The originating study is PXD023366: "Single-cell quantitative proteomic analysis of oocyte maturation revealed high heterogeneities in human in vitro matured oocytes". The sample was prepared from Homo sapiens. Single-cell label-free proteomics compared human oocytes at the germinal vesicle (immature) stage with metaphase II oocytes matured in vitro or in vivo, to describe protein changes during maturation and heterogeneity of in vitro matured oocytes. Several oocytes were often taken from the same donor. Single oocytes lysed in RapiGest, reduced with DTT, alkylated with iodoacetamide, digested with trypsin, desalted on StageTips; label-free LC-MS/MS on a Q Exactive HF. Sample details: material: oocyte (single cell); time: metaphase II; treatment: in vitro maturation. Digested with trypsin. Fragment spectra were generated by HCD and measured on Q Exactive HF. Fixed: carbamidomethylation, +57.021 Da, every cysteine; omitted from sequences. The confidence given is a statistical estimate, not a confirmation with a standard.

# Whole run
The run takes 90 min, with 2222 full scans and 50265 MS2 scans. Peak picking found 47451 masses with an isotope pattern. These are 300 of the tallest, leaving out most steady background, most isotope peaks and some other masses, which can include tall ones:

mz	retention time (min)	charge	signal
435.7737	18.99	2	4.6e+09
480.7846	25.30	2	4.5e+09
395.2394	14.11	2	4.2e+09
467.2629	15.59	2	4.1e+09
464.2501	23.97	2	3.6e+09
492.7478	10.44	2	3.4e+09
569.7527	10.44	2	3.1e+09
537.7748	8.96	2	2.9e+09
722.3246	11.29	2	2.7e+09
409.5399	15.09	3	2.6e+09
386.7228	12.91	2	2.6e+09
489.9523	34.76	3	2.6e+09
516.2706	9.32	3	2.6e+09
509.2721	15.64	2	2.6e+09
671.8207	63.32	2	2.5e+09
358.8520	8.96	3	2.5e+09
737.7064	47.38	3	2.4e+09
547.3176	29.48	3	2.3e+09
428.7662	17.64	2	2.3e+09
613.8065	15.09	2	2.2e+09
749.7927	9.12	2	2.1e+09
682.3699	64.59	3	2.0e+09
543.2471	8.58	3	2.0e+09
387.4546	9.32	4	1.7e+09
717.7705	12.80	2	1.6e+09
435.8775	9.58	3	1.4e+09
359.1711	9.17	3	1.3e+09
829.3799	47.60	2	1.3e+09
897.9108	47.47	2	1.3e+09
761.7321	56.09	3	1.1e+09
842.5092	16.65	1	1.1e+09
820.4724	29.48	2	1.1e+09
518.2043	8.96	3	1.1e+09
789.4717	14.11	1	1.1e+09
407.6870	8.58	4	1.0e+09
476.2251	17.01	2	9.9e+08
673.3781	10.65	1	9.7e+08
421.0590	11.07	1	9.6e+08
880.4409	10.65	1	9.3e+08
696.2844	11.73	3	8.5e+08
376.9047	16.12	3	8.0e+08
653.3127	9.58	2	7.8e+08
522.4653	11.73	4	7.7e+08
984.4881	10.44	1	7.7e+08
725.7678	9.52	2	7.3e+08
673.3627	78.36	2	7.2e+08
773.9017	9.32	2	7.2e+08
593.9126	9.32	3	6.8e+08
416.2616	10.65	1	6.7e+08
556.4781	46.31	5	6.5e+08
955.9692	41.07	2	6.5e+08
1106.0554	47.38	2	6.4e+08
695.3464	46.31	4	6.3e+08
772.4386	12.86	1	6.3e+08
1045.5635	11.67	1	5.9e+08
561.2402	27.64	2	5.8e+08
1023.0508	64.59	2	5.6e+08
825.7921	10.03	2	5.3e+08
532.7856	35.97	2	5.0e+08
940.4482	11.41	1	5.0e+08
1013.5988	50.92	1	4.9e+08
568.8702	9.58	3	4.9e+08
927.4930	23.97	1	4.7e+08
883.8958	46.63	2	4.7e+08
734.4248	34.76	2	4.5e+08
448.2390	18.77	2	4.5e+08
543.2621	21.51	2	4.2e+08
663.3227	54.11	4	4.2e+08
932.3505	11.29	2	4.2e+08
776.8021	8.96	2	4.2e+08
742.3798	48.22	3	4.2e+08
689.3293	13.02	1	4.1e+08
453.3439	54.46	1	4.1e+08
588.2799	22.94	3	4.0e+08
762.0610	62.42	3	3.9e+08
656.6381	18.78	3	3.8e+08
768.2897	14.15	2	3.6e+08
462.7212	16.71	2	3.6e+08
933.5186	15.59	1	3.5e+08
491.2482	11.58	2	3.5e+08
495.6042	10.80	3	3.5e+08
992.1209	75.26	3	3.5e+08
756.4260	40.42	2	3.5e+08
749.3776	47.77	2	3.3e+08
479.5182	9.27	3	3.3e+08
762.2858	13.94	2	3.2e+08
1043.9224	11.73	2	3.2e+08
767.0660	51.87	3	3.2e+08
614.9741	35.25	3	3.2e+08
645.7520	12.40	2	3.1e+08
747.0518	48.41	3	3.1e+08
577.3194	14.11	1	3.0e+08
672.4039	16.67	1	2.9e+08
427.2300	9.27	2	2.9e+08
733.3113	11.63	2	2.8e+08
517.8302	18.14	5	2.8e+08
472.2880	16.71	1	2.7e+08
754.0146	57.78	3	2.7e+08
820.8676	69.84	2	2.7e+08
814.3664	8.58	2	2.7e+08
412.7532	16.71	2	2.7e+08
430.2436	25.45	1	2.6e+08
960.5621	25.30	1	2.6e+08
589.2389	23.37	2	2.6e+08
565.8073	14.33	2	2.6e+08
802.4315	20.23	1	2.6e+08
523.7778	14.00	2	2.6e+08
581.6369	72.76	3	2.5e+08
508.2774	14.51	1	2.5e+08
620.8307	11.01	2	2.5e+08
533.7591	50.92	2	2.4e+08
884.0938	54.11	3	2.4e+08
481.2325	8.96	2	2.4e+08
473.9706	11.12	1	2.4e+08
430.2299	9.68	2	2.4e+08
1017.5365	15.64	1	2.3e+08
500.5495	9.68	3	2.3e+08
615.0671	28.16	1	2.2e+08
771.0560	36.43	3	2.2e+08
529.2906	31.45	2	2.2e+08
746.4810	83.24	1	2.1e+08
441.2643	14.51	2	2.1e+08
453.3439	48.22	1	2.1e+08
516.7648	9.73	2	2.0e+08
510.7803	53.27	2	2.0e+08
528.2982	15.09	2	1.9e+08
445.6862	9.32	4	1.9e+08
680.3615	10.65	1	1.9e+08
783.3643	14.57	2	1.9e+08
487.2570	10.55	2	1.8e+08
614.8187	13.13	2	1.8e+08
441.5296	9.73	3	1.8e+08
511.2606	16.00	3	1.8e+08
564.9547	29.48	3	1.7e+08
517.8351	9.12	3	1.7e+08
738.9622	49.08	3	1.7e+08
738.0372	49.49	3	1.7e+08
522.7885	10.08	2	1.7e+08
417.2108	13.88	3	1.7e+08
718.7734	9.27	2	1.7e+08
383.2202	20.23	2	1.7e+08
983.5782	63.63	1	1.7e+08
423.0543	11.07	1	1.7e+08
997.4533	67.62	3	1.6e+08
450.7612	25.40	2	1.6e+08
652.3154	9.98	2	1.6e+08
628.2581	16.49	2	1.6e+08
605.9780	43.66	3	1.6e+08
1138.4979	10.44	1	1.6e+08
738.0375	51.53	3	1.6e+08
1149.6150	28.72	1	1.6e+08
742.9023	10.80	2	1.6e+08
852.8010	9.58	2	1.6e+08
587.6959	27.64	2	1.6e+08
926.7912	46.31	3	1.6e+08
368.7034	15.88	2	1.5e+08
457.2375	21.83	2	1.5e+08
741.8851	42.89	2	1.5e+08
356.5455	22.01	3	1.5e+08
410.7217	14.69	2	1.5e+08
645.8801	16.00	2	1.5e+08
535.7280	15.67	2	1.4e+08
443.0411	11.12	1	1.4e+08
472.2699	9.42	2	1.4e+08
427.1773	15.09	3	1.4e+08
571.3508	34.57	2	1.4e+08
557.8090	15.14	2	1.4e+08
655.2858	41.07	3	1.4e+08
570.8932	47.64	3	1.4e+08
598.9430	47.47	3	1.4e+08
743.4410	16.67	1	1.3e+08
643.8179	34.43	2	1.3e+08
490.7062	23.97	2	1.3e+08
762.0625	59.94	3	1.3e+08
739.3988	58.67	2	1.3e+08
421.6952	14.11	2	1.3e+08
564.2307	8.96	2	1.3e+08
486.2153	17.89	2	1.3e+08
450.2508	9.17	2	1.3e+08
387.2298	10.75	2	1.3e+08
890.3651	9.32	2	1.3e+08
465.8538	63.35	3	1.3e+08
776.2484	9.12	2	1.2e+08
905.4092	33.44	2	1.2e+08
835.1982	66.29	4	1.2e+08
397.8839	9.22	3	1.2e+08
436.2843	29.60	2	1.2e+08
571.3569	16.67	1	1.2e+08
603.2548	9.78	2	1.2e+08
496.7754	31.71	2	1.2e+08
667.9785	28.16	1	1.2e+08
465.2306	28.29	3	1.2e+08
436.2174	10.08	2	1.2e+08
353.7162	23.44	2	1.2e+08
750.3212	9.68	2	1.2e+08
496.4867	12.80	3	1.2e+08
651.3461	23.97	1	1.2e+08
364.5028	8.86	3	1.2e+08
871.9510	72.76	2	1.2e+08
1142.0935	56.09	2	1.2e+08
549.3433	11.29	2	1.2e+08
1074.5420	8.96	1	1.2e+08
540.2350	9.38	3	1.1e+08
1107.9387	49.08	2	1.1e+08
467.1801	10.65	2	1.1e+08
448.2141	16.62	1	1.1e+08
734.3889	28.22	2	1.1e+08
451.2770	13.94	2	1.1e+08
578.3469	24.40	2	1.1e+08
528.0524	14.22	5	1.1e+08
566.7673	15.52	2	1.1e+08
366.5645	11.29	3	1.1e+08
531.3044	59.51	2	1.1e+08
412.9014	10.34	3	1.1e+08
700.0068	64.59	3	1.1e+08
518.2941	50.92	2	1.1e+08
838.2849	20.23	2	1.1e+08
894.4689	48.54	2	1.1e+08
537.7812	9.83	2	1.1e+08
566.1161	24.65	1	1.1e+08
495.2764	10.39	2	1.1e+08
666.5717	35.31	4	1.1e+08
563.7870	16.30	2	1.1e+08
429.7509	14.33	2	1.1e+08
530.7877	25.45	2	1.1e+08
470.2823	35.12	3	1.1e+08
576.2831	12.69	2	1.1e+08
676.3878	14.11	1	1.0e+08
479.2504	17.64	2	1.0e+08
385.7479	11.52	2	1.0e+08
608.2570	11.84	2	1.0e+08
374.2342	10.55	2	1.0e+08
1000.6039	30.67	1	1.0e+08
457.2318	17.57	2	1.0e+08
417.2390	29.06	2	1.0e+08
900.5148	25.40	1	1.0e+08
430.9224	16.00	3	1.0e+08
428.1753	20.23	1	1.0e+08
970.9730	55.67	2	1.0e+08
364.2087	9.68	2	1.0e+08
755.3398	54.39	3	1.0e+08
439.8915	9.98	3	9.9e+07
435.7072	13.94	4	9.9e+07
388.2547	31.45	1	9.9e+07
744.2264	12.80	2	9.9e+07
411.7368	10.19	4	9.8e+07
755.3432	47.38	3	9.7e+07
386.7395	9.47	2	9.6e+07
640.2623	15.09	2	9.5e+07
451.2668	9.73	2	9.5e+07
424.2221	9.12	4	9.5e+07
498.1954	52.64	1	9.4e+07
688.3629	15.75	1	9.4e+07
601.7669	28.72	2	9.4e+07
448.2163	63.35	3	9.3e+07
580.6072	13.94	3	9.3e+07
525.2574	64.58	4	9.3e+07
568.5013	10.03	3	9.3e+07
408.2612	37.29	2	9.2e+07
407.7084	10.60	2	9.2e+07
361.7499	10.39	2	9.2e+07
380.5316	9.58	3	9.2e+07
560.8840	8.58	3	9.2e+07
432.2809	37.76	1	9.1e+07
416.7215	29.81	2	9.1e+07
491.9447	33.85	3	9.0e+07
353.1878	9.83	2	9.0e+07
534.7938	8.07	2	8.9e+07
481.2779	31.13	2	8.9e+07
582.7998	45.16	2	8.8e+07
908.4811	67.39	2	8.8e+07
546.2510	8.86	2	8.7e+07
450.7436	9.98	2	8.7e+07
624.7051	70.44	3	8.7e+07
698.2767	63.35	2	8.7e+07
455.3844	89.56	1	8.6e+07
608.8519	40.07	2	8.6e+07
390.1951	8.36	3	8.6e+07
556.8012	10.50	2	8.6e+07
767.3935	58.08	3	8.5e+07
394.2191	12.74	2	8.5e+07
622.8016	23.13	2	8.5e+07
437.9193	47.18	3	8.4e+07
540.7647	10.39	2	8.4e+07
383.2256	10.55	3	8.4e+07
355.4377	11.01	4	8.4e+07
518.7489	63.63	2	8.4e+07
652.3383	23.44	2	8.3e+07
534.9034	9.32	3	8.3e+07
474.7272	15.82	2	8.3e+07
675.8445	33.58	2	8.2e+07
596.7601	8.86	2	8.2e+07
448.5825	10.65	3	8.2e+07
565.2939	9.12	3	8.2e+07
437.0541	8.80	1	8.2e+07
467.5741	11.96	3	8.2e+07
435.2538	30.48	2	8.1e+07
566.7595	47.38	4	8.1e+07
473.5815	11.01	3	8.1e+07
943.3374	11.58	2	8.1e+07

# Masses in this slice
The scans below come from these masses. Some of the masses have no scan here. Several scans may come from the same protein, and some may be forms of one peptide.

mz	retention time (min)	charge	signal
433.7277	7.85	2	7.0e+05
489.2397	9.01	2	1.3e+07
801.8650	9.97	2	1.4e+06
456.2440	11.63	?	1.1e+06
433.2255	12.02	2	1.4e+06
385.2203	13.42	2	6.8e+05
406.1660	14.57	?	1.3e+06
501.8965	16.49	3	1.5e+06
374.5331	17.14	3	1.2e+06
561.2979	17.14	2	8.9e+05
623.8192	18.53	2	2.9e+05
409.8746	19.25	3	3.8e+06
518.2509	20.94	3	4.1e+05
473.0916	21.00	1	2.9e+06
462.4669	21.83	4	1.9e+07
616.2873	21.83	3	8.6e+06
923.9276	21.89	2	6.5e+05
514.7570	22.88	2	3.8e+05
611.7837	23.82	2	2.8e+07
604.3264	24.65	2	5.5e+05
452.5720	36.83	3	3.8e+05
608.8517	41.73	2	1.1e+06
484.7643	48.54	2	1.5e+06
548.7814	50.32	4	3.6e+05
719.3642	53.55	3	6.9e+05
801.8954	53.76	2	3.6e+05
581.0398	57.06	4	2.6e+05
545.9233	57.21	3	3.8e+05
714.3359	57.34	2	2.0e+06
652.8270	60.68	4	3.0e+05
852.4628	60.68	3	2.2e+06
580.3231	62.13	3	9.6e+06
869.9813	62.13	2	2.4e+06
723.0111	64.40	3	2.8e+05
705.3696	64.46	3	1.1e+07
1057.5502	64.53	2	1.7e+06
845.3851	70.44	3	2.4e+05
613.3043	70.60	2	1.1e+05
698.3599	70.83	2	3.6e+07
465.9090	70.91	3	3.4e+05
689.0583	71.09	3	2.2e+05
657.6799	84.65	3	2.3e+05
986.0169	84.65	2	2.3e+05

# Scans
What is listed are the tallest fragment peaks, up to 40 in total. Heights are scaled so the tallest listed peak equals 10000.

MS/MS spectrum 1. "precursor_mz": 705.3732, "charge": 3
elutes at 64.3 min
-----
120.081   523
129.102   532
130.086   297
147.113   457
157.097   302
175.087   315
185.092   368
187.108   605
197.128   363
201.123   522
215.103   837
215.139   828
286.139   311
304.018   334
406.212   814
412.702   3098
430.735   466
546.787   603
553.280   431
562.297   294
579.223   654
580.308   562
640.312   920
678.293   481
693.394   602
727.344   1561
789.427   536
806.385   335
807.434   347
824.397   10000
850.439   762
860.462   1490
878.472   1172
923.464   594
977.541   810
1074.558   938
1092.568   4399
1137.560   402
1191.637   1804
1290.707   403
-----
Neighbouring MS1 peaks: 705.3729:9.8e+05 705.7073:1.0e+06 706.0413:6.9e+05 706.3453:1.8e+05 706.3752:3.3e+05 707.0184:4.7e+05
Rank 1: EISLHLNAVDVVPSSFCVK
P(correct): 0.99
What each peak is:
- 147.113: y(1)
- 406.212: y(3)
- 553.280: y(4)
- 640.312: y(5)
- 727.344: y(6)
- 824.397: y(7)
- 412.702: y(7)^2+
- 923.464: y(8)
- 1137.560: y(10)
- 580.308: b(5)
- 693.394: b(6)
- 807.434: b(7)
- 878.472: b(8)
- 977.541: b(9)
- 1092.568: b(10)
- 546.787: b(10)^2+
- 1191.637: b(11)
- 1290.707: b(12)
- 129.102: y(1)-18
- 130.086: y(1)-17
- 806.385: y(7)-18
- 562.297: b(5)-18
- 789.427: b(7)-18
- 860.462: b(8)-18
- 430.735: b(8)-18^2+
- 1074.558: b(10)-18
- 215.139: a(2)
- 157.097: int(PS-28)
- 185.092: int(PS)
- 187.108: int(VD-28)
- 197.128: int(VP)
- 201.123: int(IS)
- 215.103: int(VD)
- 286.139: int(AVD)
- 579.223: int(PSSFC)
- 678.293: int(PSSFCV)
- 120.081: immonium F

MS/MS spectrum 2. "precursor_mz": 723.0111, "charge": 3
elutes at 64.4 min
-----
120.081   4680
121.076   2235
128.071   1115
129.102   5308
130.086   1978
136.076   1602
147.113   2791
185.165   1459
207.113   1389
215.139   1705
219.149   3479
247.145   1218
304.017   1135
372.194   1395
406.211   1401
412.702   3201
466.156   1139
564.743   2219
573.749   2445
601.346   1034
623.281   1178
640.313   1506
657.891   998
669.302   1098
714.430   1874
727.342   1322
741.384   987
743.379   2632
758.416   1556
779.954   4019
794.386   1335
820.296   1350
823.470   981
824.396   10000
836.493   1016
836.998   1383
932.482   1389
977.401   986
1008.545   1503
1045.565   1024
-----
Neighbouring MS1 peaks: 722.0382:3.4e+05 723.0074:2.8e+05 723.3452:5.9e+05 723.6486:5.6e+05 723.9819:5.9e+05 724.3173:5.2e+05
Rank 1: EISLHLNAVDVVPSSFCVK and an iron(III) ion in place of three protons (+52.911 Da), position not fixed by the fragments
P(correct): 0.40
What each peak is:
- 147.113: y(1)
- 406.211: y(3)
- 640.313: y(5)
- 727.342: y(6)
- 824.396: y(7)
- 412.702: y(7)^2+
- 129.102: y(1)-18
- 130.086: y(1)-17
- 623.281: y(5)-17
- 120.081: immonium F

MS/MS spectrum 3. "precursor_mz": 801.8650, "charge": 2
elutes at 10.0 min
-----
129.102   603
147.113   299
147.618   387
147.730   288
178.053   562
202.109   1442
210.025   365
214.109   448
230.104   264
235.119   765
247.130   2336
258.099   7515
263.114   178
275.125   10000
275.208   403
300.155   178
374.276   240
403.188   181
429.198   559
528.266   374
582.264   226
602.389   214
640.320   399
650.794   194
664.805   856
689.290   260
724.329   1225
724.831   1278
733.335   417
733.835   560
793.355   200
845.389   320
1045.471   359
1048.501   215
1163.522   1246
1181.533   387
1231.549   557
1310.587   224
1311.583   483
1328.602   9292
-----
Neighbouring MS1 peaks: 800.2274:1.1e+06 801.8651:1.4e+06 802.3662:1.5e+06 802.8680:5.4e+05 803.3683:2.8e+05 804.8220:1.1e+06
Rank 1: HHPWAERPSSHDF
P(correct): 0.99
What each peak is:
- 689.290: y(6)
- 845.389: y(7)
- 1045.471: y(9)
- 1231.549: y(10)
- 1328.602: y(11)
- 664.805: y(11)^2+
- 733.335: y(12)^2+
- 275.125: b(2)
- 1310.587: y(11)-18
- 1311.583: y(11)-17
- 724.329: y(12)-18^2+
- 247.130: a(2)
- 793.355: prec-17^2+
- 235.119: int(HP)
- 640.320: int(PWAER)
- 724.831: y(12)-18^2+ isotope
- 733.835: y(12)^2+ isotope

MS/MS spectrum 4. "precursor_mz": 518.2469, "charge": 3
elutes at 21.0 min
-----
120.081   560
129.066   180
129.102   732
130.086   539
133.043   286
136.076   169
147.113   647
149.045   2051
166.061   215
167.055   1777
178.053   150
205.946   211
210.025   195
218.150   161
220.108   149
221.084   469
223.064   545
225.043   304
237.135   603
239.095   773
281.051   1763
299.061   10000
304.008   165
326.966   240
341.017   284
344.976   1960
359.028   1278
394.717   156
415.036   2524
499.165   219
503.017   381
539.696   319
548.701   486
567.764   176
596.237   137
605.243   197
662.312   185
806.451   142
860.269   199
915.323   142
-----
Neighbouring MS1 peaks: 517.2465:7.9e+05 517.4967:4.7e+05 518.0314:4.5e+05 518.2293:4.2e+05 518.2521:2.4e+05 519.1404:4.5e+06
Rank 1: TQQDRPEICFMK
P(correct): 0.60
What each peak is:
- 147.113: y(1)
- 662.312: y(10)^2+
- 129.102: y(1)-18
- 130.086: y(1)-17
- 120.081: immonium F
- 133.043: immonium C(cam)

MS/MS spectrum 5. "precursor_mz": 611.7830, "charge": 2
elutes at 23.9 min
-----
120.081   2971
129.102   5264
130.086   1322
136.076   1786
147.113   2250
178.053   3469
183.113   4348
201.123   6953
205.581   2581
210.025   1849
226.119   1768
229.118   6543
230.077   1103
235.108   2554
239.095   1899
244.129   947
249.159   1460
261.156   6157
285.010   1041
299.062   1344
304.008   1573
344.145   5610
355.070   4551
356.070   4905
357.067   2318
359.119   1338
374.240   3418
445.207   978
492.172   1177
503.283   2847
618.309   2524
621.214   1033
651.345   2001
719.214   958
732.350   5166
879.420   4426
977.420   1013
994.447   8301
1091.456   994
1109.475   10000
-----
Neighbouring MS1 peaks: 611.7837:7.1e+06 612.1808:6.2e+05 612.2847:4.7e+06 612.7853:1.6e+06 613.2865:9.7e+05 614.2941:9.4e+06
Rank 1: IDDFNDELNK
P(correct): 0.99
What each peak is:
- 147.113: y(1)
- 261.156: y(2)
- 374.240: y(3)
- 503.283: y(4)
- 618.309: y(5)
- 732.350: y(6)
- 879.420: y(7)
- 994.447: y(8)
- 1109.475: y(9)
- 229.118: b(2)
- 344.145: b(3)
- 129.102: y(1)-18
- 130.086: y(1)-17
- 244.129: y(2)-17
- 977.420: y(8)-17
- 1091.456: y(9)-18
- 201.123: a(2)
- 230.077: int(ND)
- 359.119: int(NDE)
- 492.172: int(DDFN)
- 120.081: immonium F

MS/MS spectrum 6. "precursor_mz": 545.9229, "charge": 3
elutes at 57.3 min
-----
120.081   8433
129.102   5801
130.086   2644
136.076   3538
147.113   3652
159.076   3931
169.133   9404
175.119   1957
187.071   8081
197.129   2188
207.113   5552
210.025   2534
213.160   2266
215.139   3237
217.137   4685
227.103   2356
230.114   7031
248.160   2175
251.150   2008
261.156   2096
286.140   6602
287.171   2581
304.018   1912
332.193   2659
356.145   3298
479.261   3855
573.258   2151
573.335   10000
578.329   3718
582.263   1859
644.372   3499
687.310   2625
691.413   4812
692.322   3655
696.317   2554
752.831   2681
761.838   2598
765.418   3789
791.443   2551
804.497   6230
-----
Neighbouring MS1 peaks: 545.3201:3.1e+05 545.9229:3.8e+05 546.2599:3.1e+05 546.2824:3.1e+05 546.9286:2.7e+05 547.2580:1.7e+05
Rank 1: LMLDWAEDNLIHK with a calcium ion in place of two protons (+37.947 Da) (unlocalised)
P(correct): 0.40
What each peak is:
- 147.113: y(1)
- 582.263: y(9)^2+
- 696.317: y(11)^2+
- 761.838: y(12)^2+
- 129.102: y(1)-18
- 130.086: y(1)-17
- 573.258: y(9)-18^2+
- 687.310: y(11)-18^2+
- 752.831: y(12)-18^2+
- 217.137: a(2)

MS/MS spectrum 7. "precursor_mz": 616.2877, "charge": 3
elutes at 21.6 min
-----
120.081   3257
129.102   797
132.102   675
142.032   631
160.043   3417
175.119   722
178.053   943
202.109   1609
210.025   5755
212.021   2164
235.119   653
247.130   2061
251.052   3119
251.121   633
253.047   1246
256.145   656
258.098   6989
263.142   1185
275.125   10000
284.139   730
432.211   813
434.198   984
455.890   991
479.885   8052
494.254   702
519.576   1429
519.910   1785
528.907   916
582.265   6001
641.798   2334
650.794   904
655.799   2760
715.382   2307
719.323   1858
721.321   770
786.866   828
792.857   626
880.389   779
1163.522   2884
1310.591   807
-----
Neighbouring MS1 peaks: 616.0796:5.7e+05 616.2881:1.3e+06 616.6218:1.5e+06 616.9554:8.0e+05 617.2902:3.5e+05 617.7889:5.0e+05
Rank 1: HHPWAERPSSHDFMI
P(correct): 0.90
What each peak is:
- 132.102: y(1)
- 263.142: y(2)
- 786.866: y(13)^2+
- 275.125: b(2)
- 719.323: b(12)^2+
- 792.857: b(13)^2+
- 247.130: a(2)
- 120.081: immonium F

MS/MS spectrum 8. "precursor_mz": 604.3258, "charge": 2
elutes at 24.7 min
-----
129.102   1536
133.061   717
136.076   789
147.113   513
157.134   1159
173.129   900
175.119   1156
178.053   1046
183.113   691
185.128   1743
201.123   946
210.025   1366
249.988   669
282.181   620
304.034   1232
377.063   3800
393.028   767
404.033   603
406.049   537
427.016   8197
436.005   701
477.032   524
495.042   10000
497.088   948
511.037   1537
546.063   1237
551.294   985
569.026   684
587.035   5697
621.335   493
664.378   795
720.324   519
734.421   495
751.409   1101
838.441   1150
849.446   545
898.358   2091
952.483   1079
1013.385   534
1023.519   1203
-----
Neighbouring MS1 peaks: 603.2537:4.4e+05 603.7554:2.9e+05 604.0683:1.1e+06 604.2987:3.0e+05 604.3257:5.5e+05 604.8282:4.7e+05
Rank 1: LAANSSLFTQR
P(correct): 0.99
What each peak is:
- 175.119: y(1)
- 551.294: y(4)
- 664.378: y(5)
- 751.409: y(6)
- 838.441: y(7)
- 952.483: y(8)
- 1023.519: y(9)
- 185.128: b(2)
- 157.134: a(2)

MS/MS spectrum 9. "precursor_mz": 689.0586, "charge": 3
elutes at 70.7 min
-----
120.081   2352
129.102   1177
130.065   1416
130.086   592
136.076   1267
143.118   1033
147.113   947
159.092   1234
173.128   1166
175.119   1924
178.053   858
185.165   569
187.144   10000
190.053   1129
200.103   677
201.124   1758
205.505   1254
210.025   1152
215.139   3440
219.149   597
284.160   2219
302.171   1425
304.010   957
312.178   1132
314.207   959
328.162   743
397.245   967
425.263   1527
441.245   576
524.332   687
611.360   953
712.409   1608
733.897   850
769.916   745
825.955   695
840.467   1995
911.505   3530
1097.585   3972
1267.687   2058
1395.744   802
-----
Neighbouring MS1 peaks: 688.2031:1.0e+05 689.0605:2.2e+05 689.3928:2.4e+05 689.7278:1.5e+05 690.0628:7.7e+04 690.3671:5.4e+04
Rank 1: TLSLLAAQGLWAQTSVLHR
P(correct): 0.99
What each peak is:
- 175.119: y(1)
- 312.178: y(2)
- 425.263: y(3)
- 524.332: y(4)
- 611.360: y(5)
- 712.409: y(6)
- 840.467: y(7)
- 911.505: y(8)
- 1097.585: y(9)
- 1267.687: y(11)
- 1395.744: y(12)
- 733.897: y(13)^2+
- 825.955: y(15)^2+
- 215.139: b(2)
- 302.171: b(3)
- 284.160: b(3)-18
- 397.245: b(4)-18
- 187.144: a(2)
- 173.128: int(LS-28)
- 200.103: int(AQ)
- 201.124: int(LS)
- 314.207: int(LSL)
- 328.162: int(AAQG)
- 159.092: immonium W

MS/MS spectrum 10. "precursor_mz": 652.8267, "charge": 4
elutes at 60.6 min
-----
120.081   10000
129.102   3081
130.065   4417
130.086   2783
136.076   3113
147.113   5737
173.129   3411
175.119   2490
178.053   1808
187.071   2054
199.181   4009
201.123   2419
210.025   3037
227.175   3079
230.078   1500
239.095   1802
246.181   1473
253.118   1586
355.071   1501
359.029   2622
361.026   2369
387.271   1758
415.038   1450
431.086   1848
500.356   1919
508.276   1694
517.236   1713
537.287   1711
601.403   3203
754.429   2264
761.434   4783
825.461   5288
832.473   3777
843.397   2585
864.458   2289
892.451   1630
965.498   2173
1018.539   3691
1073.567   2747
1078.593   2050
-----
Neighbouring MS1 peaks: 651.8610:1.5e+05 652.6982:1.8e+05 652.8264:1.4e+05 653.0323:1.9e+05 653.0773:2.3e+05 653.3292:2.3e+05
Rank 1: LSQERPGVLLNQFPCENLLTVK plus an iron(III) ion in place of three protons (+52.911 Da), site not determined
P(correct): 0.40
What each peak is:
- 147.113: y(1)
- 246.181: y(2)
- 1073.567: y(9)
- 537.287: y(9)^2+
- 201.123: b(2)
- 517.236: b(9)^2+
- 129.102: y(1)-18
- 130.086: y(1)-17
- 173.129: a(2)
- 120.081: immonium F

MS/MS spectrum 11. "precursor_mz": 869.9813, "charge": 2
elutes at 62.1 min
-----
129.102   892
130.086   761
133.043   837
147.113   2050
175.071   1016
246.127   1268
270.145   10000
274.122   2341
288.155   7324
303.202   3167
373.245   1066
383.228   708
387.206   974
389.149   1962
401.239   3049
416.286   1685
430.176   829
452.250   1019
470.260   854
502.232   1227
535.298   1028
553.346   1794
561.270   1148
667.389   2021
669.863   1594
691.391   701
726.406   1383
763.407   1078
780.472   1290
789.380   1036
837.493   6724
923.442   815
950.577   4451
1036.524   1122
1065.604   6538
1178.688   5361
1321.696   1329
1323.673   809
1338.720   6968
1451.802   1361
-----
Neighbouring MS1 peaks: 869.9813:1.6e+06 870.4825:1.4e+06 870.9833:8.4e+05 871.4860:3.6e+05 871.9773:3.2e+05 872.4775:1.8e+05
Rank 1: SSLLCLDLGLNHIGVK
P(correct): 0.99
What each peak is:
- 147.113: y(1)
- 303.202: y(3)
- 416.286: y(4)
- 553.346: y(5)
- 667.389: y(6)
- 780.472: y(7)
- 837.493: y(8)
- 950.577: y(9)
- 1065.604: y(10)
- 1178.688: y(11)
- 1338.720: y(12)
- 669.863: y(12)^2+
- 1451.802: y(13)
- 726.406: y(13)^2+
- 175.071: b(2)
- 288.155: b(3)
- 401.239: b(4)
- 561.270: b(5)
- 789.380: b(7)
- 1323.673: b(12)
- 129.102: y(1)-18
- 130.086: y(1)-17
- 1321.696: y(12)-17
- 270.145: b(3)-18
- 383.228: b(4)-18
- 373.245: a(4)
- 246.127: int(LC-28)
- 274.122: int(LC)
- 387.206: int(LLC)
- 389.149: int(CLD)
- 502.232: int(LCLD)
- 133.043: immonium C(cam)

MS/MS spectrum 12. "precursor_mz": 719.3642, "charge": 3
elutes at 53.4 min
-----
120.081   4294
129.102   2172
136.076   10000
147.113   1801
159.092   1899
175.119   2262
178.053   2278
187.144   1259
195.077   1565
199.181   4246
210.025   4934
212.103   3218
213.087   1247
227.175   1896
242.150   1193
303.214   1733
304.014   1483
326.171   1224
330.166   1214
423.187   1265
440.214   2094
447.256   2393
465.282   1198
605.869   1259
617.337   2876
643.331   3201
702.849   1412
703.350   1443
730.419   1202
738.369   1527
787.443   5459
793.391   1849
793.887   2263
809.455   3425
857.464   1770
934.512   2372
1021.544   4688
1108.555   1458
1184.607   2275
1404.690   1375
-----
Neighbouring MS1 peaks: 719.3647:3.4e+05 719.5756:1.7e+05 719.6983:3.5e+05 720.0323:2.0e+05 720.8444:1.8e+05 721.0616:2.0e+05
Rank 1: NPDLIQAGYYSFGLANEKR
P(correct): 0.99
What each peak is:
- 175.119: y(1)
- 303.214: y(2)
- 617.337: y(5)
- 730.419: y(6)
- 787.443: y(7)
- 934.512: y(8)
- 1021.544: y(9)
- 1184.607: y(10)
- 1404.690: y(12)
- 702.849: y(12)^2+
- 738.369: y(13)^2+
- 212.103: b(2)
- 440.214: b(4)
- 793.391: y(14)-18^2+
- 793.887: y(14)-17^2+
- 195.077: b(2)-17
- 423.187: b(4)-17
- 199.181: int(LI-28)
- 213.087: int(PD)
- 227.175: int(LI)
- 242.150: int(IQ)
- 326.171: int(PDL)
- 120.081: immonium F
- 136.076: immonium Y
- 703.350: y(12)^2+ isotope

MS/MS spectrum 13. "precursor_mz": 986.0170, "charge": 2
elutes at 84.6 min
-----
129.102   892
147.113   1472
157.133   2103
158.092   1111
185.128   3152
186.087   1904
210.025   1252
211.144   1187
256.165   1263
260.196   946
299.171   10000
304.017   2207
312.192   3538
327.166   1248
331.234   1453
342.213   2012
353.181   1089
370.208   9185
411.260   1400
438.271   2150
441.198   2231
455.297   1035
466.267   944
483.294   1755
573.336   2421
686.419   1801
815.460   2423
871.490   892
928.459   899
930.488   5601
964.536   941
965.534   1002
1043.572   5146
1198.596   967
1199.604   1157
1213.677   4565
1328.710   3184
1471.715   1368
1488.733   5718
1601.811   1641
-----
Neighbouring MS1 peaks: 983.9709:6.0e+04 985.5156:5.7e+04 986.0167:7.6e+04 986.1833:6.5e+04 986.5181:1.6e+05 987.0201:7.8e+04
Rank 1: ALNALCDGLIDELNQALK
P(correct): 0.99
What each peak is:
- 147.113: y(1)
- 260.196: y(2)
- 331.234: y(3)
- 573.336: y(5)
- 686.419: y(6)
- 815.460: y(7)
- 930.488: y(8)
- 1043.572: y(9)
- 1213.677: y(11)
- 1328.710: y(12)
- 1488.733: y(13)
- 1601.811: y(14)
- 185.128: b(2)
- 299.171: b(3)
- 370.208: b(4)
- 483.294: b(5)
- 928.459: b(9)
- 129.102: y(1)-18
- 1471.715: y(13)-17
- 353.181: b(4)-17
- 466.267: b(5)-17
- 157.133: a(2)
- 342.213: a(4)
- 455.297: a(5)
- 158.092: int(NA-28)
- 186.087: int(NA)

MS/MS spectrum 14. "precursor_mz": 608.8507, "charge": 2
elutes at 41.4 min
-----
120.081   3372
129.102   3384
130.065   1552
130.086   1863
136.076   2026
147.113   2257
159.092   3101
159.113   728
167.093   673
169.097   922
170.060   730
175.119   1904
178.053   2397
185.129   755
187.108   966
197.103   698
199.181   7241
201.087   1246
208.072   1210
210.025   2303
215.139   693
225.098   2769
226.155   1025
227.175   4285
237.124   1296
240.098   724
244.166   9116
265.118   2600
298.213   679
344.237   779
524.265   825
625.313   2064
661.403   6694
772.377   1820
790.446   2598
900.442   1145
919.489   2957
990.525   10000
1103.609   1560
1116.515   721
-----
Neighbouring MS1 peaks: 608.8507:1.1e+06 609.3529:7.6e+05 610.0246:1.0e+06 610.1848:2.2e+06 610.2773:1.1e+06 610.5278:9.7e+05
Rank 1: ILAEEPIYIR
P(correct): 0.99
What each peak is:
- 175.119: y(1)
- 661.403: y(5)
- 790.446: y(6)
- 919.489: y(7)
- 990.525: y(8)
- 1103.609: y(9)
- 227.175: b(2)
- 298.213: b(3)
- 199.181: a(2)
- 185.129: int(LA)
- 201.087: int(AE)
- 136.076: immonium Y
Probably co-isolated: VSEQFTAMFR, charge 2, m/z 608.30; its peaks: b(2) 187.108, y(4) 524.265, y(5) 625.313, y(6) 772.377, y(7) 900.442, y(9) 1116.515

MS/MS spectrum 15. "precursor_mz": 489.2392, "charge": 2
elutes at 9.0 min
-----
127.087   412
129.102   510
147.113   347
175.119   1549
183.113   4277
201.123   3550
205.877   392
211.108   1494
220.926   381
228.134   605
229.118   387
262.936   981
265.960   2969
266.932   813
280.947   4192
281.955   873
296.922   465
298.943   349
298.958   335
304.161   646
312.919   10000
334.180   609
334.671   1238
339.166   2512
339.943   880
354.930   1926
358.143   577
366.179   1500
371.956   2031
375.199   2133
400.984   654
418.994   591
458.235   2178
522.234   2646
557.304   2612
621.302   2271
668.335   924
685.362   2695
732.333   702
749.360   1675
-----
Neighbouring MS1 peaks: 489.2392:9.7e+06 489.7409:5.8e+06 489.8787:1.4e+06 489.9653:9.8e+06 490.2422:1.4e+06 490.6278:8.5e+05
Rank 1: EVQVM(+15.99)AER
P(correct): 0.99
What each peak is:
- 175.119: y(1)
- 304.161: y(2)
- 375.199: y(3)
- 522.234: y(4)
- 621.302: y(5)
- 749.360: y(6)
- 229.118: b(2)
- 458.235: y(4)-64
- 557.304: y(5)-64
- 685.362: y(6)-64
- 732.333: y(6)-17
- 366.179: y(6)-18^2+
- 211.108: b(2)-18
- 339.166: b(3)-18
- 201.123: a(2)

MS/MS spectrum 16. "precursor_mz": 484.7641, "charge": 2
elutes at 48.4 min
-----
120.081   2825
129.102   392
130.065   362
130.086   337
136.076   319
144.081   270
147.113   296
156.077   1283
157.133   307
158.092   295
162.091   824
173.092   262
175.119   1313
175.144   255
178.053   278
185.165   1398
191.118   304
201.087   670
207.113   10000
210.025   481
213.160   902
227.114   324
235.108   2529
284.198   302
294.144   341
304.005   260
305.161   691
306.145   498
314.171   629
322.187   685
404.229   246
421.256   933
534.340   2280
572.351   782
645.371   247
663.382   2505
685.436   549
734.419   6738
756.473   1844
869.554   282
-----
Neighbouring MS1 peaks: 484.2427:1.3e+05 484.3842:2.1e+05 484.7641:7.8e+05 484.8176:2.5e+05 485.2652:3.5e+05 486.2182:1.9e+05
Rank 1: SFAELVFR
P(correct): 0.99
What each peak is:
- 175.119: y(1)
- 322.187: y(2)
- 421.256: y(3)
- 534.340: y(4)
- 663.382: y(5)
- 734.419: y(6)
- 235.108: b(2)
- 306.145: b(3)
- 158.092: y(1)-17
- 305.161: y(2)-17
- 404.229: y(3)-17
- 645.371: y(5)-18
- 207.113: a(2)
- 173.092: int(AE-28)
- 185.165: int(LV-28)
- 201.087: int(AE)
- 213.160: int(LV)
- 314.171: int(AEL)
- 120.081: immonium F

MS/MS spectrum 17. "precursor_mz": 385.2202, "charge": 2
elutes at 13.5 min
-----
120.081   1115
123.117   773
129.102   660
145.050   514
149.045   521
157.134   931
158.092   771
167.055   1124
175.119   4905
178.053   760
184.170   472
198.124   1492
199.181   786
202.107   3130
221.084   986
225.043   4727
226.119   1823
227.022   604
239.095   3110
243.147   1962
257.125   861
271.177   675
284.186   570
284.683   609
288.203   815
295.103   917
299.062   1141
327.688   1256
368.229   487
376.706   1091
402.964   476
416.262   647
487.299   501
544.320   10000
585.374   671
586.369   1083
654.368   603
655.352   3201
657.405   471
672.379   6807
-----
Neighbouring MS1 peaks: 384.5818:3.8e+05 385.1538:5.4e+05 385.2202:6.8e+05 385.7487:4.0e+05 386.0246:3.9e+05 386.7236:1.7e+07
Rank 1: PQGAQLR
P(correct): 0.99
What each peak is:
- 175.119: y(1)
- 288.203: y(2)
- 416.262: y(3)
- 487.299: y(4)
- 544.320: y(5)
- 672.379: y(6)
- 226.119: b(2)
- 158.092: y(1)-17
- 271.177: y(2)-17
- 655.352: y(6)-17
- 198.124: a(2)
- 376.706: prec-17^2+
- 257.125: int(QGA)

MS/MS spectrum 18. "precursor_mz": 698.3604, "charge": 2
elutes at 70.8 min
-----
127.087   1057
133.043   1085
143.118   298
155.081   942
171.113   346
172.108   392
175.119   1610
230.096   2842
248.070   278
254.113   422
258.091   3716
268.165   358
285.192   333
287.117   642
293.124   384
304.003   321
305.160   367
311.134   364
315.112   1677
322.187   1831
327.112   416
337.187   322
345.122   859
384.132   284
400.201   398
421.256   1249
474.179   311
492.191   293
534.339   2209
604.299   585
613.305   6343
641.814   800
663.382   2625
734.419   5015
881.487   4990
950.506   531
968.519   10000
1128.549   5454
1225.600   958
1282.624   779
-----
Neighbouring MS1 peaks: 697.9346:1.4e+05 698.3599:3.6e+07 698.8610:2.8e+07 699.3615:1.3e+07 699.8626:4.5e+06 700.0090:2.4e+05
Against scan 16, the neutral mass is about 427.19 Da heavier. Recurring here: scan 16's y(1), y(2), y(3), y(4), y(5) and y(6).
Rank 1: LGPCSFAELVFR
P(correct): 0.99
What each peak is:
- 175.119: y(1)
- 322.187: y(2)
- 421.256: y(3)
- 534.339: y(4)
- 663.382: y(5)
- 734.419: y(6)
- 881.487: y(7)
- 968.519: y(8)
- 1128.549: y(9)
- 1225.600: y(10)
- 613.305: y(10)^2+
- 1282.624: y(11)
- 641.814: y(11)^2+
- 171.113: b(2)
- 268.165: b(3)
- 305.160: y(2)-17
- 950.506: y(8)-18
- 604.299: y(10)-18^2+
- 143.118: a(2)
- 127.087: int(GP-28)
- 155.081: int(GP)
- 230.096: int(PC-28)
- 248.070: int(CS)
- 258.091: int(PC)
- 315.112: int(GPC)
- 327.112: int(PCS-18)
- 345.122: int(PCS)
- 492.191: int(PCSF)
- 133.043: immonium C(cam)

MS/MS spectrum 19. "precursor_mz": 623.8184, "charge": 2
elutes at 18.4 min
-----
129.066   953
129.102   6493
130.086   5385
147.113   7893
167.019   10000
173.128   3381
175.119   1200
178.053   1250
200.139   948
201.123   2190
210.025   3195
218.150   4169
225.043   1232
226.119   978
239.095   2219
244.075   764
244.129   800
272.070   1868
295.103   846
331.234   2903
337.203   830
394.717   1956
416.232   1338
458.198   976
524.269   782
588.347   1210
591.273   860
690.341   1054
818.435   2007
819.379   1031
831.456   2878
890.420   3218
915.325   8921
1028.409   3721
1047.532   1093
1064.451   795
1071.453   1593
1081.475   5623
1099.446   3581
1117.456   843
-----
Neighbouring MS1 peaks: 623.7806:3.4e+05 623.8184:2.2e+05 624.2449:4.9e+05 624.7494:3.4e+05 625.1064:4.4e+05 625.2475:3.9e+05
Rank 1: VSGIAEVEETGR
P(correct): 0.90
What each peak is:
- 175.119: y(1)
- 591.273: y(5)
- 690.341: y(6)
- 819.379: y(7)
- 890.420: y(8)
- 244.129: b(3)
- 226.119: b(3)-18

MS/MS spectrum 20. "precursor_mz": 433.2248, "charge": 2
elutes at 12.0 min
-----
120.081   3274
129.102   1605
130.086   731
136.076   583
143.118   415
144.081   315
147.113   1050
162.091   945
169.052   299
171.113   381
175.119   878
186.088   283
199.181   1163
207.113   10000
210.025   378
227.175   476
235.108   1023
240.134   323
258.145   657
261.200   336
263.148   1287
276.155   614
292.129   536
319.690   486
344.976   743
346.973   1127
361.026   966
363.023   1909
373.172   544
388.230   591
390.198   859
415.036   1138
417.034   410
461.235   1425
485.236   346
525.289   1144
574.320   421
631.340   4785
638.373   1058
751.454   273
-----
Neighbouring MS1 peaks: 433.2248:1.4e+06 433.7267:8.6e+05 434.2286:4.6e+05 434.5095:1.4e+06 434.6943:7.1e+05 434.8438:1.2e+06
Rank 1: SFGLANEK
P(correct): 0.99
What each peak is:
- 147.113: y(1)
- 276.155: y(2)
- 390.198: y(3)
- 461.235: y(4)
- 574.320: y(5)
- 631.340: y(6)
- 235.108: b(2)
- 292.129: b(3)
- 129.102: y(1)-18
- 130.086: y(1)-17
- 258.145: y(2)-18
- 373.172: y(3)-17
- 207.113: a(2)
- 143.118: int(GL-28)
- 171.113: int(GL)
- 186.088: int(AN)
- 120.081: immonium F

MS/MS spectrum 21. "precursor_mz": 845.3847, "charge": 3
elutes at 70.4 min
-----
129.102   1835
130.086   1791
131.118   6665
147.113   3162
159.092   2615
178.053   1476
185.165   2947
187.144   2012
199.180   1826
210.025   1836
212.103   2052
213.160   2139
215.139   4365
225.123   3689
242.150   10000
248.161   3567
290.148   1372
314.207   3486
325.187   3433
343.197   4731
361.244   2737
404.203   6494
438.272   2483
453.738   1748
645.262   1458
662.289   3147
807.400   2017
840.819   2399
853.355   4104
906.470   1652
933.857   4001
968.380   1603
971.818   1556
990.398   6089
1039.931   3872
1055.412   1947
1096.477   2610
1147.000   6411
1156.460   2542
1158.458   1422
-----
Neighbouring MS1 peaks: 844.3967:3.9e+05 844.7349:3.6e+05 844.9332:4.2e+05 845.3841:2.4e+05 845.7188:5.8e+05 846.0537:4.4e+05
Rank 1: LQTLVLWNCDITSDGCCDLTK, carrying a sodium ion in place of a proton (+21.982 Da) at an undetermined site
P(correct): 0.90
What each peak is:
- 147.113: y(1)
- 248.161: y(2)
- 361.244: y(3)
- 853.355: y(7)
- 968.380: y(8)
- 1055.412: y(9)
- 1156.460: y(10)
- 840.819: y(14)^2+
- 933.857: y(15)^2+
- 990.398: y(16)^2+
- 1039.931: y(17)^2+
- 1096.477: y(18)^2+
- 1147.000: y(19)^2+
- 242.150: b(2)
- 343.197: b(3)
- 129.102: y(1)-18
- 130.086: y(1)-17
- 225.123: b(2)-17
- 325.187: b(3)-18
- 438.272: b(4)-18
- 185.165: int(LV-28)
- 187.144: int(TL-28)
- 213.160: int(LV)
- 215.139: int(TL)
- 314.207: int(TLV)
- 159.092: immonium W

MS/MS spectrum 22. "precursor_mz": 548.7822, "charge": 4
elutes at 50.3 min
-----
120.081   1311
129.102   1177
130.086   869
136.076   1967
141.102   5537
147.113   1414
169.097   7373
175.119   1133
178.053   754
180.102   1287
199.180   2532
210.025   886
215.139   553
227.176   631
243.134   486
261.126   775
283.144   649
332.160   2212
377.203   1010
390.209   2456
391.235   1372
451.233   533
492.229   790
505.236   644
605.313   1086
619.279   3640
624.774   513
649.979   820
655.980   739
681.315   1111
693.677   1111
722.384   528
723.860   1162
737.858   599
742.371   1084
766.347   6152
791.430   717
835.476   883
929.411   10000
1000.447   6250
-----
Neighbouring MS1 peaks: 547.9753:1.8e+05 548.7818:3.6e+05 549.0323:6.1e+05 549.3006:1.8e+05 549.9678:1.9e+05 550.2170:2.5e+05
Rank 1: LLEEIEEKNPQLIIDTEK and a calcium ion in place of two protons (+37.947 Da), position not fixed by the fragments
P(correct): 0.40
What each peak is:
- 147.113: y(1)
- 377.203: y(3)
- 492.229: y(4)
- 605.313: y(5)
- 655.980: y(16)^3+
- 693.677: y(17)^3+
- 227.176: b(2)
- 681.315: b(11)^2+
- 737.858: b(12)^2+
- 129.102: y(1)-18
- 130.086: y(1)-17
- 180.102: y(3)-18^2+
- 199.180: a(2)

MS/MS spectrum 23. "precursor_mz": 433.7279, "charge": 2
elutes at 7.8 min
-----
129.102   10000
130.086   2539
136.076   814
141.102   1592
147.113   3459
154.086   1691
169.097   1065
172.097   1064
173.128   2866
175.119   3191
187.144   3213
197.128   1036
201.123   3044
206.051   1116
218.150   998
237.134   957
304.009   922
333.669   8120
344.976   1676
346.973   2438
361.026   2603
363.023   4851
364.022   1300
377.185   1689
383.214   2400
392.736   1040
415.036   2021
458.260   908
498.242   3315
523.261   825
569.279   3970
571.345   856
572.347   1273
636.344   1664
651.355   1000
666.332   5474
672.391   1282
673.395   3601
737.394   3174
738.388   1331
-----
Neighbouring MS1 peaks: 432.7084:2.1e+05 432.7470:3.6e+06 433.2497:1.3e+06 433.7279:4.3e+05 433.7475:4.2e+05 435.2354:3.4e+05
Rank 1: ISPADAHR
P(correct): 0.99
What each peak is:
- 175.119: y(1)
- 383.214: y(3)
- 498.242: y(4)
- 569.279: y(5)
- 666.332: y(6)
- 333.669: y(6)^2+
- 377.185: y(7)^2+
- 201.123: b(2)
- 173.128: a(2)

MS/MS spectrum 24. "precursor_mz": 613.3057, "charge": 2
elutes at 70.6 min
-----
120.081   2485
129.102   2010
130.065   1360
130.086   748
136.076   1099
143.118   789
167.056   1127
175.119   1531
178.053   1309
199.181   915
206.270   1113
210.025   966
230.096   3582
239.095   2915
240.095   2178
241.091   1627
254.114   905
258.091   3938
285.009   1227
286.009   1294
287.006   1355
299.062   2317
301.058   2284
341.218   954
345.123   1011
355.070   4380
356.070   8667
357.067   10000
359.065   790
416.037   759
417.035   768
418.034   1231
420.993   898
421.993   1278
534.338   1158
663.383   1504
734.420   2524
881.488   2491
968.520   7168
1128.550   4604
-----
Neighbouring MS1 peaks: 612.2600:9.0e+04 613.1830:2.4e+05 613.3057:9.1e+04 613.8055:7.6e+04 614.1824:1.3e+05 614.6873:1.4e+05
Against scan 18, this peptide measures about 170.11 Da lighter. The peaks in common include scan 18's y(1), y(4), y(5), y(6), y(7), y(8) and y(9).
Rank 1: PCSFAELVFR
P(correct): 0.99
What each peak is:
- 175.119: y(1)
- 534.338: y(4)
- 663.383: y(5)
- 734.420: y(6)
- 881.488: y(7)
- 968.520: y(8)
- 1128.550: y(9)
- 258.091: b(2)
- 345.123: b(3)
- 230.096: a(2)
- 120.081: immonium F

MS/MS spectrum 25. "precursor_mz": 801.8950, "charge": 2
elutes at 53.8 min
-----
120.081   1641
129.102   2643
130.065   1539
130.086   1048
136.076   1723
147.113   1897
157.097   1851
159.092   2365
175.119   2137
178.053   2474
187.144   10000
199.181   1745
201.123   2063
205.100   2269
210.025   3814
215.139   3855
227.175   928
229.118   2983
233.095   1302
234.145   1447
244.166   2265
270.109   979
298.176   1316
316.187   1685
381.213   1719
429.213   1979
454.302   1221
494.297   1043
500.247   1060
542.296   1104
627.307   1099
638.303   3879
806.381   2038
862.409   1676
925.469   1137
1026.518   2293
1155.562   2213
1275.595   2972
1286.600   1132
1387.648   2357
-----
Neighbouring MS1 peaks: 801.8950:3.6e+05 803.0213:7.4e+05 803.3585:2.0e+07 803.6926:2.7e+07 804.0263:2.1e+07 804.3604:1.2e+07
Rank 1: DLVPGDTVCLSVGDR
P(correct): 0.90
What each peak is:
- 175.119: y(1)
- 806.381: y(7)
- 1275.595: y(12)
- 638.303: y(12)^2+
- 229.118: b(2)
- 429.213: y(4)-17
- 201.123: a(2)
- 270.109: int(PGD)

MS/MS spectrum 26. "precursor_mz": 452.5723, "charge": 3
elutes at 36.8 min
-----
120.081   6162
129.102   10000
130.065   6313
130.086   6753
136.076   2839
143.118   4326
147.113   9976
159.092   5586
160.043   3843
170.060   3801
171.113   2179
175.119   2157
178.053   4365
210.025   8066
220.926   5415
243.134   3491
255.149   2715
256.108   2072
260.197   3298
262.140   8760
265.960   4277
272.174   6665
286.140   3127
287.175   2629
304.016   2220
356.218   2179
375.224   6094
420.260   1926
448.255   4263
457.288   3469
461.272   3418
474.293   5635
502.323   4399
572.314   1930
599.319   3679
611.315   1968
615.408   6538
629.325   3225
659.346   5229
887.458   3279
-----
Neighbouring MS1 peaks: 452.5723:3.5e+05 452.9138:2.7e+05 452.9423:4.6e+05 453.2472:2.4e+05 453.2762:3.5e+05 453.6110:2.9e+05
Rank 1: not identified

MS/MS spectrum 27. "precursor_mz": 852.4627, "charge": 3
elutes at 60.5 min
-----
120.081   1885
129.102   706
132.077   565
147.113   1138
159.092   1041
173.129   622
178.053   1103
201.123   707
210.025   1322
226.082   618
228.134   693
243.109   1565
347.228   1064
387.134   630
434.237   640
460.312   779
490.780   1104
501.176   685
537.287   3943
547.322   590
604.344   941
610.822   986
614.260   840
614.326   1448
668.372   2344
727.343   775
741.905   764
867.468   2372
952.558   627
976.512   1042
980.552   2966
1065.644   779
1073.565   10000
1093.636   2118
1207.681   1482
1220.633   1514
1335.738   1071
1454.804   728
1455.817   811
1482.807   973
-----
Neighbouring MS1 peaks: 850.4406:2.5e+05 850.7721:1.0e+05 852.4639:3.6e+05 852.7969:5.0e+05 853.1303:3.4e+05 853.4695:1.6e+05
Rank 1: LSQERPGVLLNQFPCENLLTVK
P(correct): 0.99
What each peak is:
- 147.113: y(1)
- 347.228: y(3)
- 460.312: y(4)
- 976.512: y(8)
- 1073.565: y(9)
- 537.287: y(9)^2+
- 1220.633: y(10)
- 610.822: y(10)^2+
- 201.123: b(2)
- 614.326: b(5)
- 867.468: b(8)
- 434.237: b(8)^2+
- 980.552: b(9)
- 490.780: b(9)^2+
- 1093.636: b(10)
- 547.322: b(10)^2+
- 1207.681: b(11)
- 604.344: b(11)^2+
- 1335.738: b(12)
- 668.372: b(12)^2+
- 1482.807: b(13)
- 741.905: b(13)^2+
- 129.102: y(1)-18
- 173.129: a(2)
- 952.558: a(9)
- 1065.644: a(10)
- 1454.804: a(13)
- 228.134: int(LN)
- 243.109: int(NQ)
- 387.134: int(PCE)
- 501.176: int(PCEN)
- 614.260: int(PCENL)
- 727.343: int(PCENLL)
- 120.081: immonium F
- 1455.817: a(13) isotope

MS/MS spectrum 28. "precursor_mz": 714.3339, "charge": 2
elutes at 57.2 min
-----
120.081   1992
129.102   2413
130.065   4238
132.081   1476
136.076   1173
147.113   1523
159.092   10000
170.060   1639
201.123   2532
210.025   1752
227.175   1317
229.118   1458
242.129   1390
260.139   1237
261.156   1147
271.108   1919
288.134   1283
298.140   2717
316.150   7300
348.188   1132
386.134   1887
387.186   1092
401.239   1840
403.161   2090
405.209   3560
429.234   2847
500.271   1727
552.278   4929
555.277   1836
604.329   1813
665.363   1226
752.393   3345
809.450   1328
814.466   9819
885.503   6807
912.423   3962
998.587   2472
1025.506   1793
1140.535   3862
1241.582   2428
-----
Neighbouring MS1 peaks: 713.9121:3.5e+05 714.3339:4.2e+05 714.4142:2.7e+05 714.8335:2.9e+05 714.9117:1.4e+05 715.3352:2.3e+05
Rank 1: WTDLCSIFGSNK
P(correct): 0.99
What each peak is:
- 147.113: y(1)
- 261.156: y(2)
- 348.188: y(3)
- 405.209: y(4)
- 552.278: y(5)
- 665.363: y(6)
- 752.393: y(7)
- 912.423: y(8)
- 1025.506: y(9)
- 1140.535: y(10)
- 1241.582: y(11)
- 288.134: b(2)
- 403.161: b(3)
- 129.102: y(1)-18
- 260.139: a(2)
- 201.123: int(SI)
- 229.118: int(DL)
- 120.081: immonium F
- 159.092: immonium W

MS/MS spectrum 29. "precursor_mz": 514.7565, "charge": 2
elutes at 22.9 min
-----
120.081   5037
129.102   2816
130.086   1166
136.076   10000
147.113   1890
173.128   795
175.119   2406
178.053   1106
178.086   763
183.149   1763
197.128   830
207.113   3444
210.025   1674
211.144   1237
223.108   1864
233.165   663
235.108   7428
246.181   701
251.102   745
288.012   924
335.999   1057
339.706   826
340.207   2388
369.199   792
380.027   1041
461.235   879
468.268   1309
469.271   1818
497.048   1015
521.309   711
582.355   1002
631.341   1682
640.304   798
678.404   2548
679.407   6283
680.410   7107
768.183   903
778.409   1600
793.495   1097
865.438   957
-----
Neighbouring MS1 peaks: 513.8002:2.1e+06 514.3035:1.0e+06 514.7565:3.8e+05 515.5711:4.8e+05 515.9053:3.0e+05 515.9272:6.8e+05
Relative to scan 20, the neutral mass is about 163.06 Da heavier. The peaks in common include that scan's y(1), y(4) and y(6).
Rank 1: YSFGLANEK
P(correct): 0.90
What each peak is:
- 147.113: y(1)
- 461.235: y(4)
- 631.341: y(6)
- 778.409: y(7)
- 865.438: y(8)
- 251.102: b(2)
- 129.102: y(1)-18
- 130.086: y(1)-17
- 223.108: a(2)
- 120.081: immonium F
- 136.076: immonium Y

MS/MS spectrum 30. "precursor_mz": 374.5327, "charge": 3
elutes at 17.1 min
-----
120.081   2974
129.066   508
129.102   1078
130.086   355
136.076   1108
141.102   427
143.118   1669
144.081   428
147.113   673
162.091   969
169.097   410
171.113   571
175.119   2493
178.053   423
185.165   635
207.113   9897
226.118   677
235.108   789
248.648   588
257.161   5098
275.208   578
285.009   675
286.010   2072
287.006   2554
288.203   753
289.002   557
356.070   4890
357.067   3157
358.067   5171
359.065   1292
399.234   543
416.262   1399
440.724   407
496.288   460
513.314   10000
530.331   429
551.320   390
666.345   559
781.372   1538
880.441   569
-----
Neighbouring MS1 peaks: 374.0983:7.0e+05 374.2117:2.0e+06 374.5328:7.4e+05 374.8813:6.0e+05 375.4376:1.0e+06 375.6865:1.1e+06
Rank 1: AGLVDDFEKK
P(correct): 0.90
What each peak is:
- 147.113: y(1)
- 275.208: y(2)
- 551.320: y(4)
- 666.345: y(5)
- 781.372: y(6)
- 880.441: y(7)
- 440.724: y(7)^2+
- 129.066: b(2)
- 129.102: y(1)-18
- 130.086: y(1)-17
- 120.081: immonium F

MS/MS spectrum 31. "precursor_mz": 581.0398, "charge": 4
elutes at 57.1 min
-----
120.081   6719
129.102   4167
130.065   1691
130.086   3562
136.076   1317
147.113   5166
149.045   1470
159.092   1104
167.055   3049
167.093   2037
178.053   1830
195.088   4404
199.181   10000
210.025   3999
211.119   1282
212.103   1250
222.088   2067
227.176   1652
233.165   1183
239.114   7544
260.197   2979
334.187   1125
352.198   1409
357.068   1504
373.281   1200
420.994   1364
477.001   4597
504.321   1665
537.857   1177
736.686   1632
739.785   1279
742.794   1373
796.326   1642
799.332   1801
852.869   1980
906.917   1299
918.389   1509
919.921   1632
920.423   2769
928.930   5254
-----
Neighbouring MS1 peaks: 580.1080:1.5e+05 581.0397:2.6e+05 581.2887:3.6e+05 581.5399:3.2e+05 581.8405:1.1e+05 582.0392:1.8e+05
Rank 1: IITHPNFNGNTLDNDIMLIK with a potassium ion in place of a proton (+37.956 Da) (unlocalised)
P(correct): 0.40
What each peak is:
- 147.113: y(1)
- 260.197: y(2)
- 373.281: y(3)
- 504.321: y(4)
- 928.930: y(16)^2+
- 736.686: y(19)^3+
- 227.176: b(2)
- 852.869: b(15)^2+
- 129.102: y(1)-18
- 130.086: y(1)-17
- 919.921: y(16)-18^2+
- 920.423: y(16)-17^2+
- 199.181: a(2)
- 211.119: int(TH-28)
- 212.103: int(PN)
- 239.114: int(TH)
- 334.187: int(ITH-18)
- 352.198: int(ITH)
- 120.081: immonium F

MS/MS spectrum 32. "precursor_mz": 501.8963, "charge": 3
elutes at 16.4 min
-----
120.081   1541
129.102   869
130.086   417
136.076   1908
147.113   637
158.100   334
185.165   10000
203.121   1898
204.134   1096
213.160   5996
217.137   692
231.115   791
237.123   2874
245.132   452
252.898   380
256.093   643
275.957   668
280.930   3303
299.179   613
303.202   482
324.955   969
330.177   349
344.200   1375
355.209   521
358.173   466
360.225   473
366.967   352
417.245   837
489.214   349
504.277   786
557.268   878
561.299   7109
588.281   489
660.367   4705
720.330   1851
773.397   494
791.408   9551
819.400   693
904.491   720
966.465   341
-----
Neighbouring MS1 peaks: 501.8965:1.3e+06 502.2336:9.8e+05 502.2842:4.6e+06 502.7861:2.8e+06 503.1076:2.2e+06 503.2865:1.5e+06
Rank 1: TYGSEFVYSDHAK
P(correct): 0.99
What each peak is:
- 147.113: y(1)
- 355.209: y(3)
- 557.268: y(5)
- 720.330: y(6)
- 819.400: y(7)
- 966.465: y(8)
- 129.102: y(1)-18
- 130.086: y(1)-17
- 237.123: a(2)
- 120.081: immonium F
- 136.076: immonium Y
Probably co-isolated: VIMVGSGGVGK, charge 2, m/z 502.28; its peaks: y(2) 204.134, b(2) 213.160, y(3) 303.202, b(3) 344.200, y(4) 360.225, y(5) 417.245, y(6) 504.277, y(7) 561.299, y(8) 660.367, y(9) 791.408, y(10) 904.491

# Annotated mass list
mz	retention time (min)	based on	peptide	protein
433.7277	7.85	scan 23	ISPADAHR	NLRP2
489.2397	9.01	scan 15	EVQVM(+15.99)AER	NLRP2
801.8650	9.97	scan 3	HHPWAERPSSHDF	NLRP2
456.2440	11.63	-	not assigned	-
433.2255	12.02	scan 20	SFGLANEK	NLRP2
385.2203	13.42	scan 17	PQGAQLR	NLRP2 (or a close relative)
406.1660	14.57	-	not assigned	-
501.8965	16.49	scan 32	TYGSEFVYSDHAK	DNAJC13
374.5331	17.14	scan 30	AGLVDDFEKK	ATP5PD
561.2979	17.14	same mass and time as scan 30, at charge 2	AGLVDDFEKK	ATP5PD
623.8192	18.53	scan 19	VSGIAEVEETGR	TGM7
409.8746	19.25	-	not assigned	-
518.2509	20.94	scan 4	TQQDRPEICFMK (uncertain)	ATP2C1, if the peptide is right
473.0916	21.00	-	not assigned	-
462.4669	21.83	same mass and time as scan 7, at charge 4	HHPWAERPSSHDFMI	NLRP2
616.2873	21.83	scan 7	HHPWAERPSSHDFMI	NLRP2
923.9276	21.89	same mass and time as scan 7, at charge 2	HHPWAERPSSHDFMI	NLRP2
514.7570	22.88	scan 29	YSFGLANEK	NLRP2
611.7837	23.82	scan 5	IDDFNDELNK	NLRP2
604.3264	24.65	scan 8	LAANSSLFTQR	CIT
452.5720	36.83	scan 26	not assigned	-
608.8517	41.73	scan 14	ILAEEPIYIR	NLRP2
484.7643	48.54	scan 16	SFAELVFR	NLRP2
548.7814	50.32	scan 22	LLEEIEEKNPQLIIDTEK and a calcium ion in place of two protons (+37.947 Da), position not fixed by the fragments (only a guess)	NLRP2, if the peptide is right
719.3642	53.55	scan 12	NPDLIQAGYYSFGLANEKR	NLRP2
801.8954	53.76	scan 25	DLVPGDTVCLSVGDR	ATP2C1
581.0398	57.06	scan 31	IITHPNFNGNTLDNDIMLIK with a potassium ion in place of a proton (+37.956 Da) (unlocalised) (only a guess)	Trypsin (P00761) of Sus scrofa, a contaminant, if the peptide is right
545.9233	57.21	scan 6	LMLDWAEDNLIHK with a calcium ion in place of two protons (+37.947 Da); the site is not settled (only a guess)	NLRP2, if the peptide is right
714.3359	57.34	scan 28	WTDLCSIFGSNK	NLRP2
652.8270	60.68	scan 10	LSQERPGVLLNQFPCENLLTVK + an iron(III) ion in place of three protons (+52.911 Da) (site open) (only a guess)	TTLL12, if the peptide is right
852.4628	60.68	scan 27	LSQERPGVLLNQFPCENLLTVK	TTLL12
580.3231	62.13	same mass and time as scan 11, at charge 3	SSLLCLDLGLNHIGVK	NLRP2
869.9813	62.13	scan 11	SSLLCLDLGLNHIGVK	NLRP2
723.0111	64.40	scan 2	EISLHLNAVDVVPSSFCVK plus an iron(III) ion in place of three protons (+52.911 Da), site not determined (only a guess)	NLRP2, if the peptide is right
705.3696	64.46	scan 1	EISLHLNAVDVVPSSFCVK	NLRP2
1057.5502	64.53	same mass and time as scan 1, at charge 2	EISLHLNAVDVVPSSFCVK	NLRP2
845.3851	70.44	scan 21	LQTLVLWNCDITSDGCCDLTK + a sodium ion in place of a proton (+21.982 Da) (site open)	NLRP2
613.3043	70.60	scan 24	PCSFAELVFR	NLRP2
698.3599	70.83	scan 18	LGPCSFAELVFR	NLRP2
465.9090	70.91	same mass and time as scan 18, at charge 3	LGPCSFAELVFR	NLRP2
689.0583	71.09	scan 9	TLSLLAAQGLWAQTSVLHR	NLRP2
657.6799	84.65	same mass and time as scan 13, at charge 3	ALNALCDGLIDELNQALK	ECHS1
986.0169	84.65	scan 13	ALNALCDGLIDELNQALK	ECHS1

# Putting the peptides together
- Scans 1, 3, 5, 7, 9, 11, 12, 14, 15, 16, 17, 18, 20, 21, 23, 24, 28 and 29: 18 peptides of NACHT, LRR and PYD domains-containing protein 2 (NLRP2, Q9NX02). These scans cover residues 181-188, 253-264, 346-355, 438-444, 449-467, 547-565, 627-645, 688-699, 738-745, 899-919, 925-940, 1020-1029 and 1048-1062 of its 1062 residues. 1 of the peptides could also come from a close relative. Scans 2, 6 and 22 may belong here too.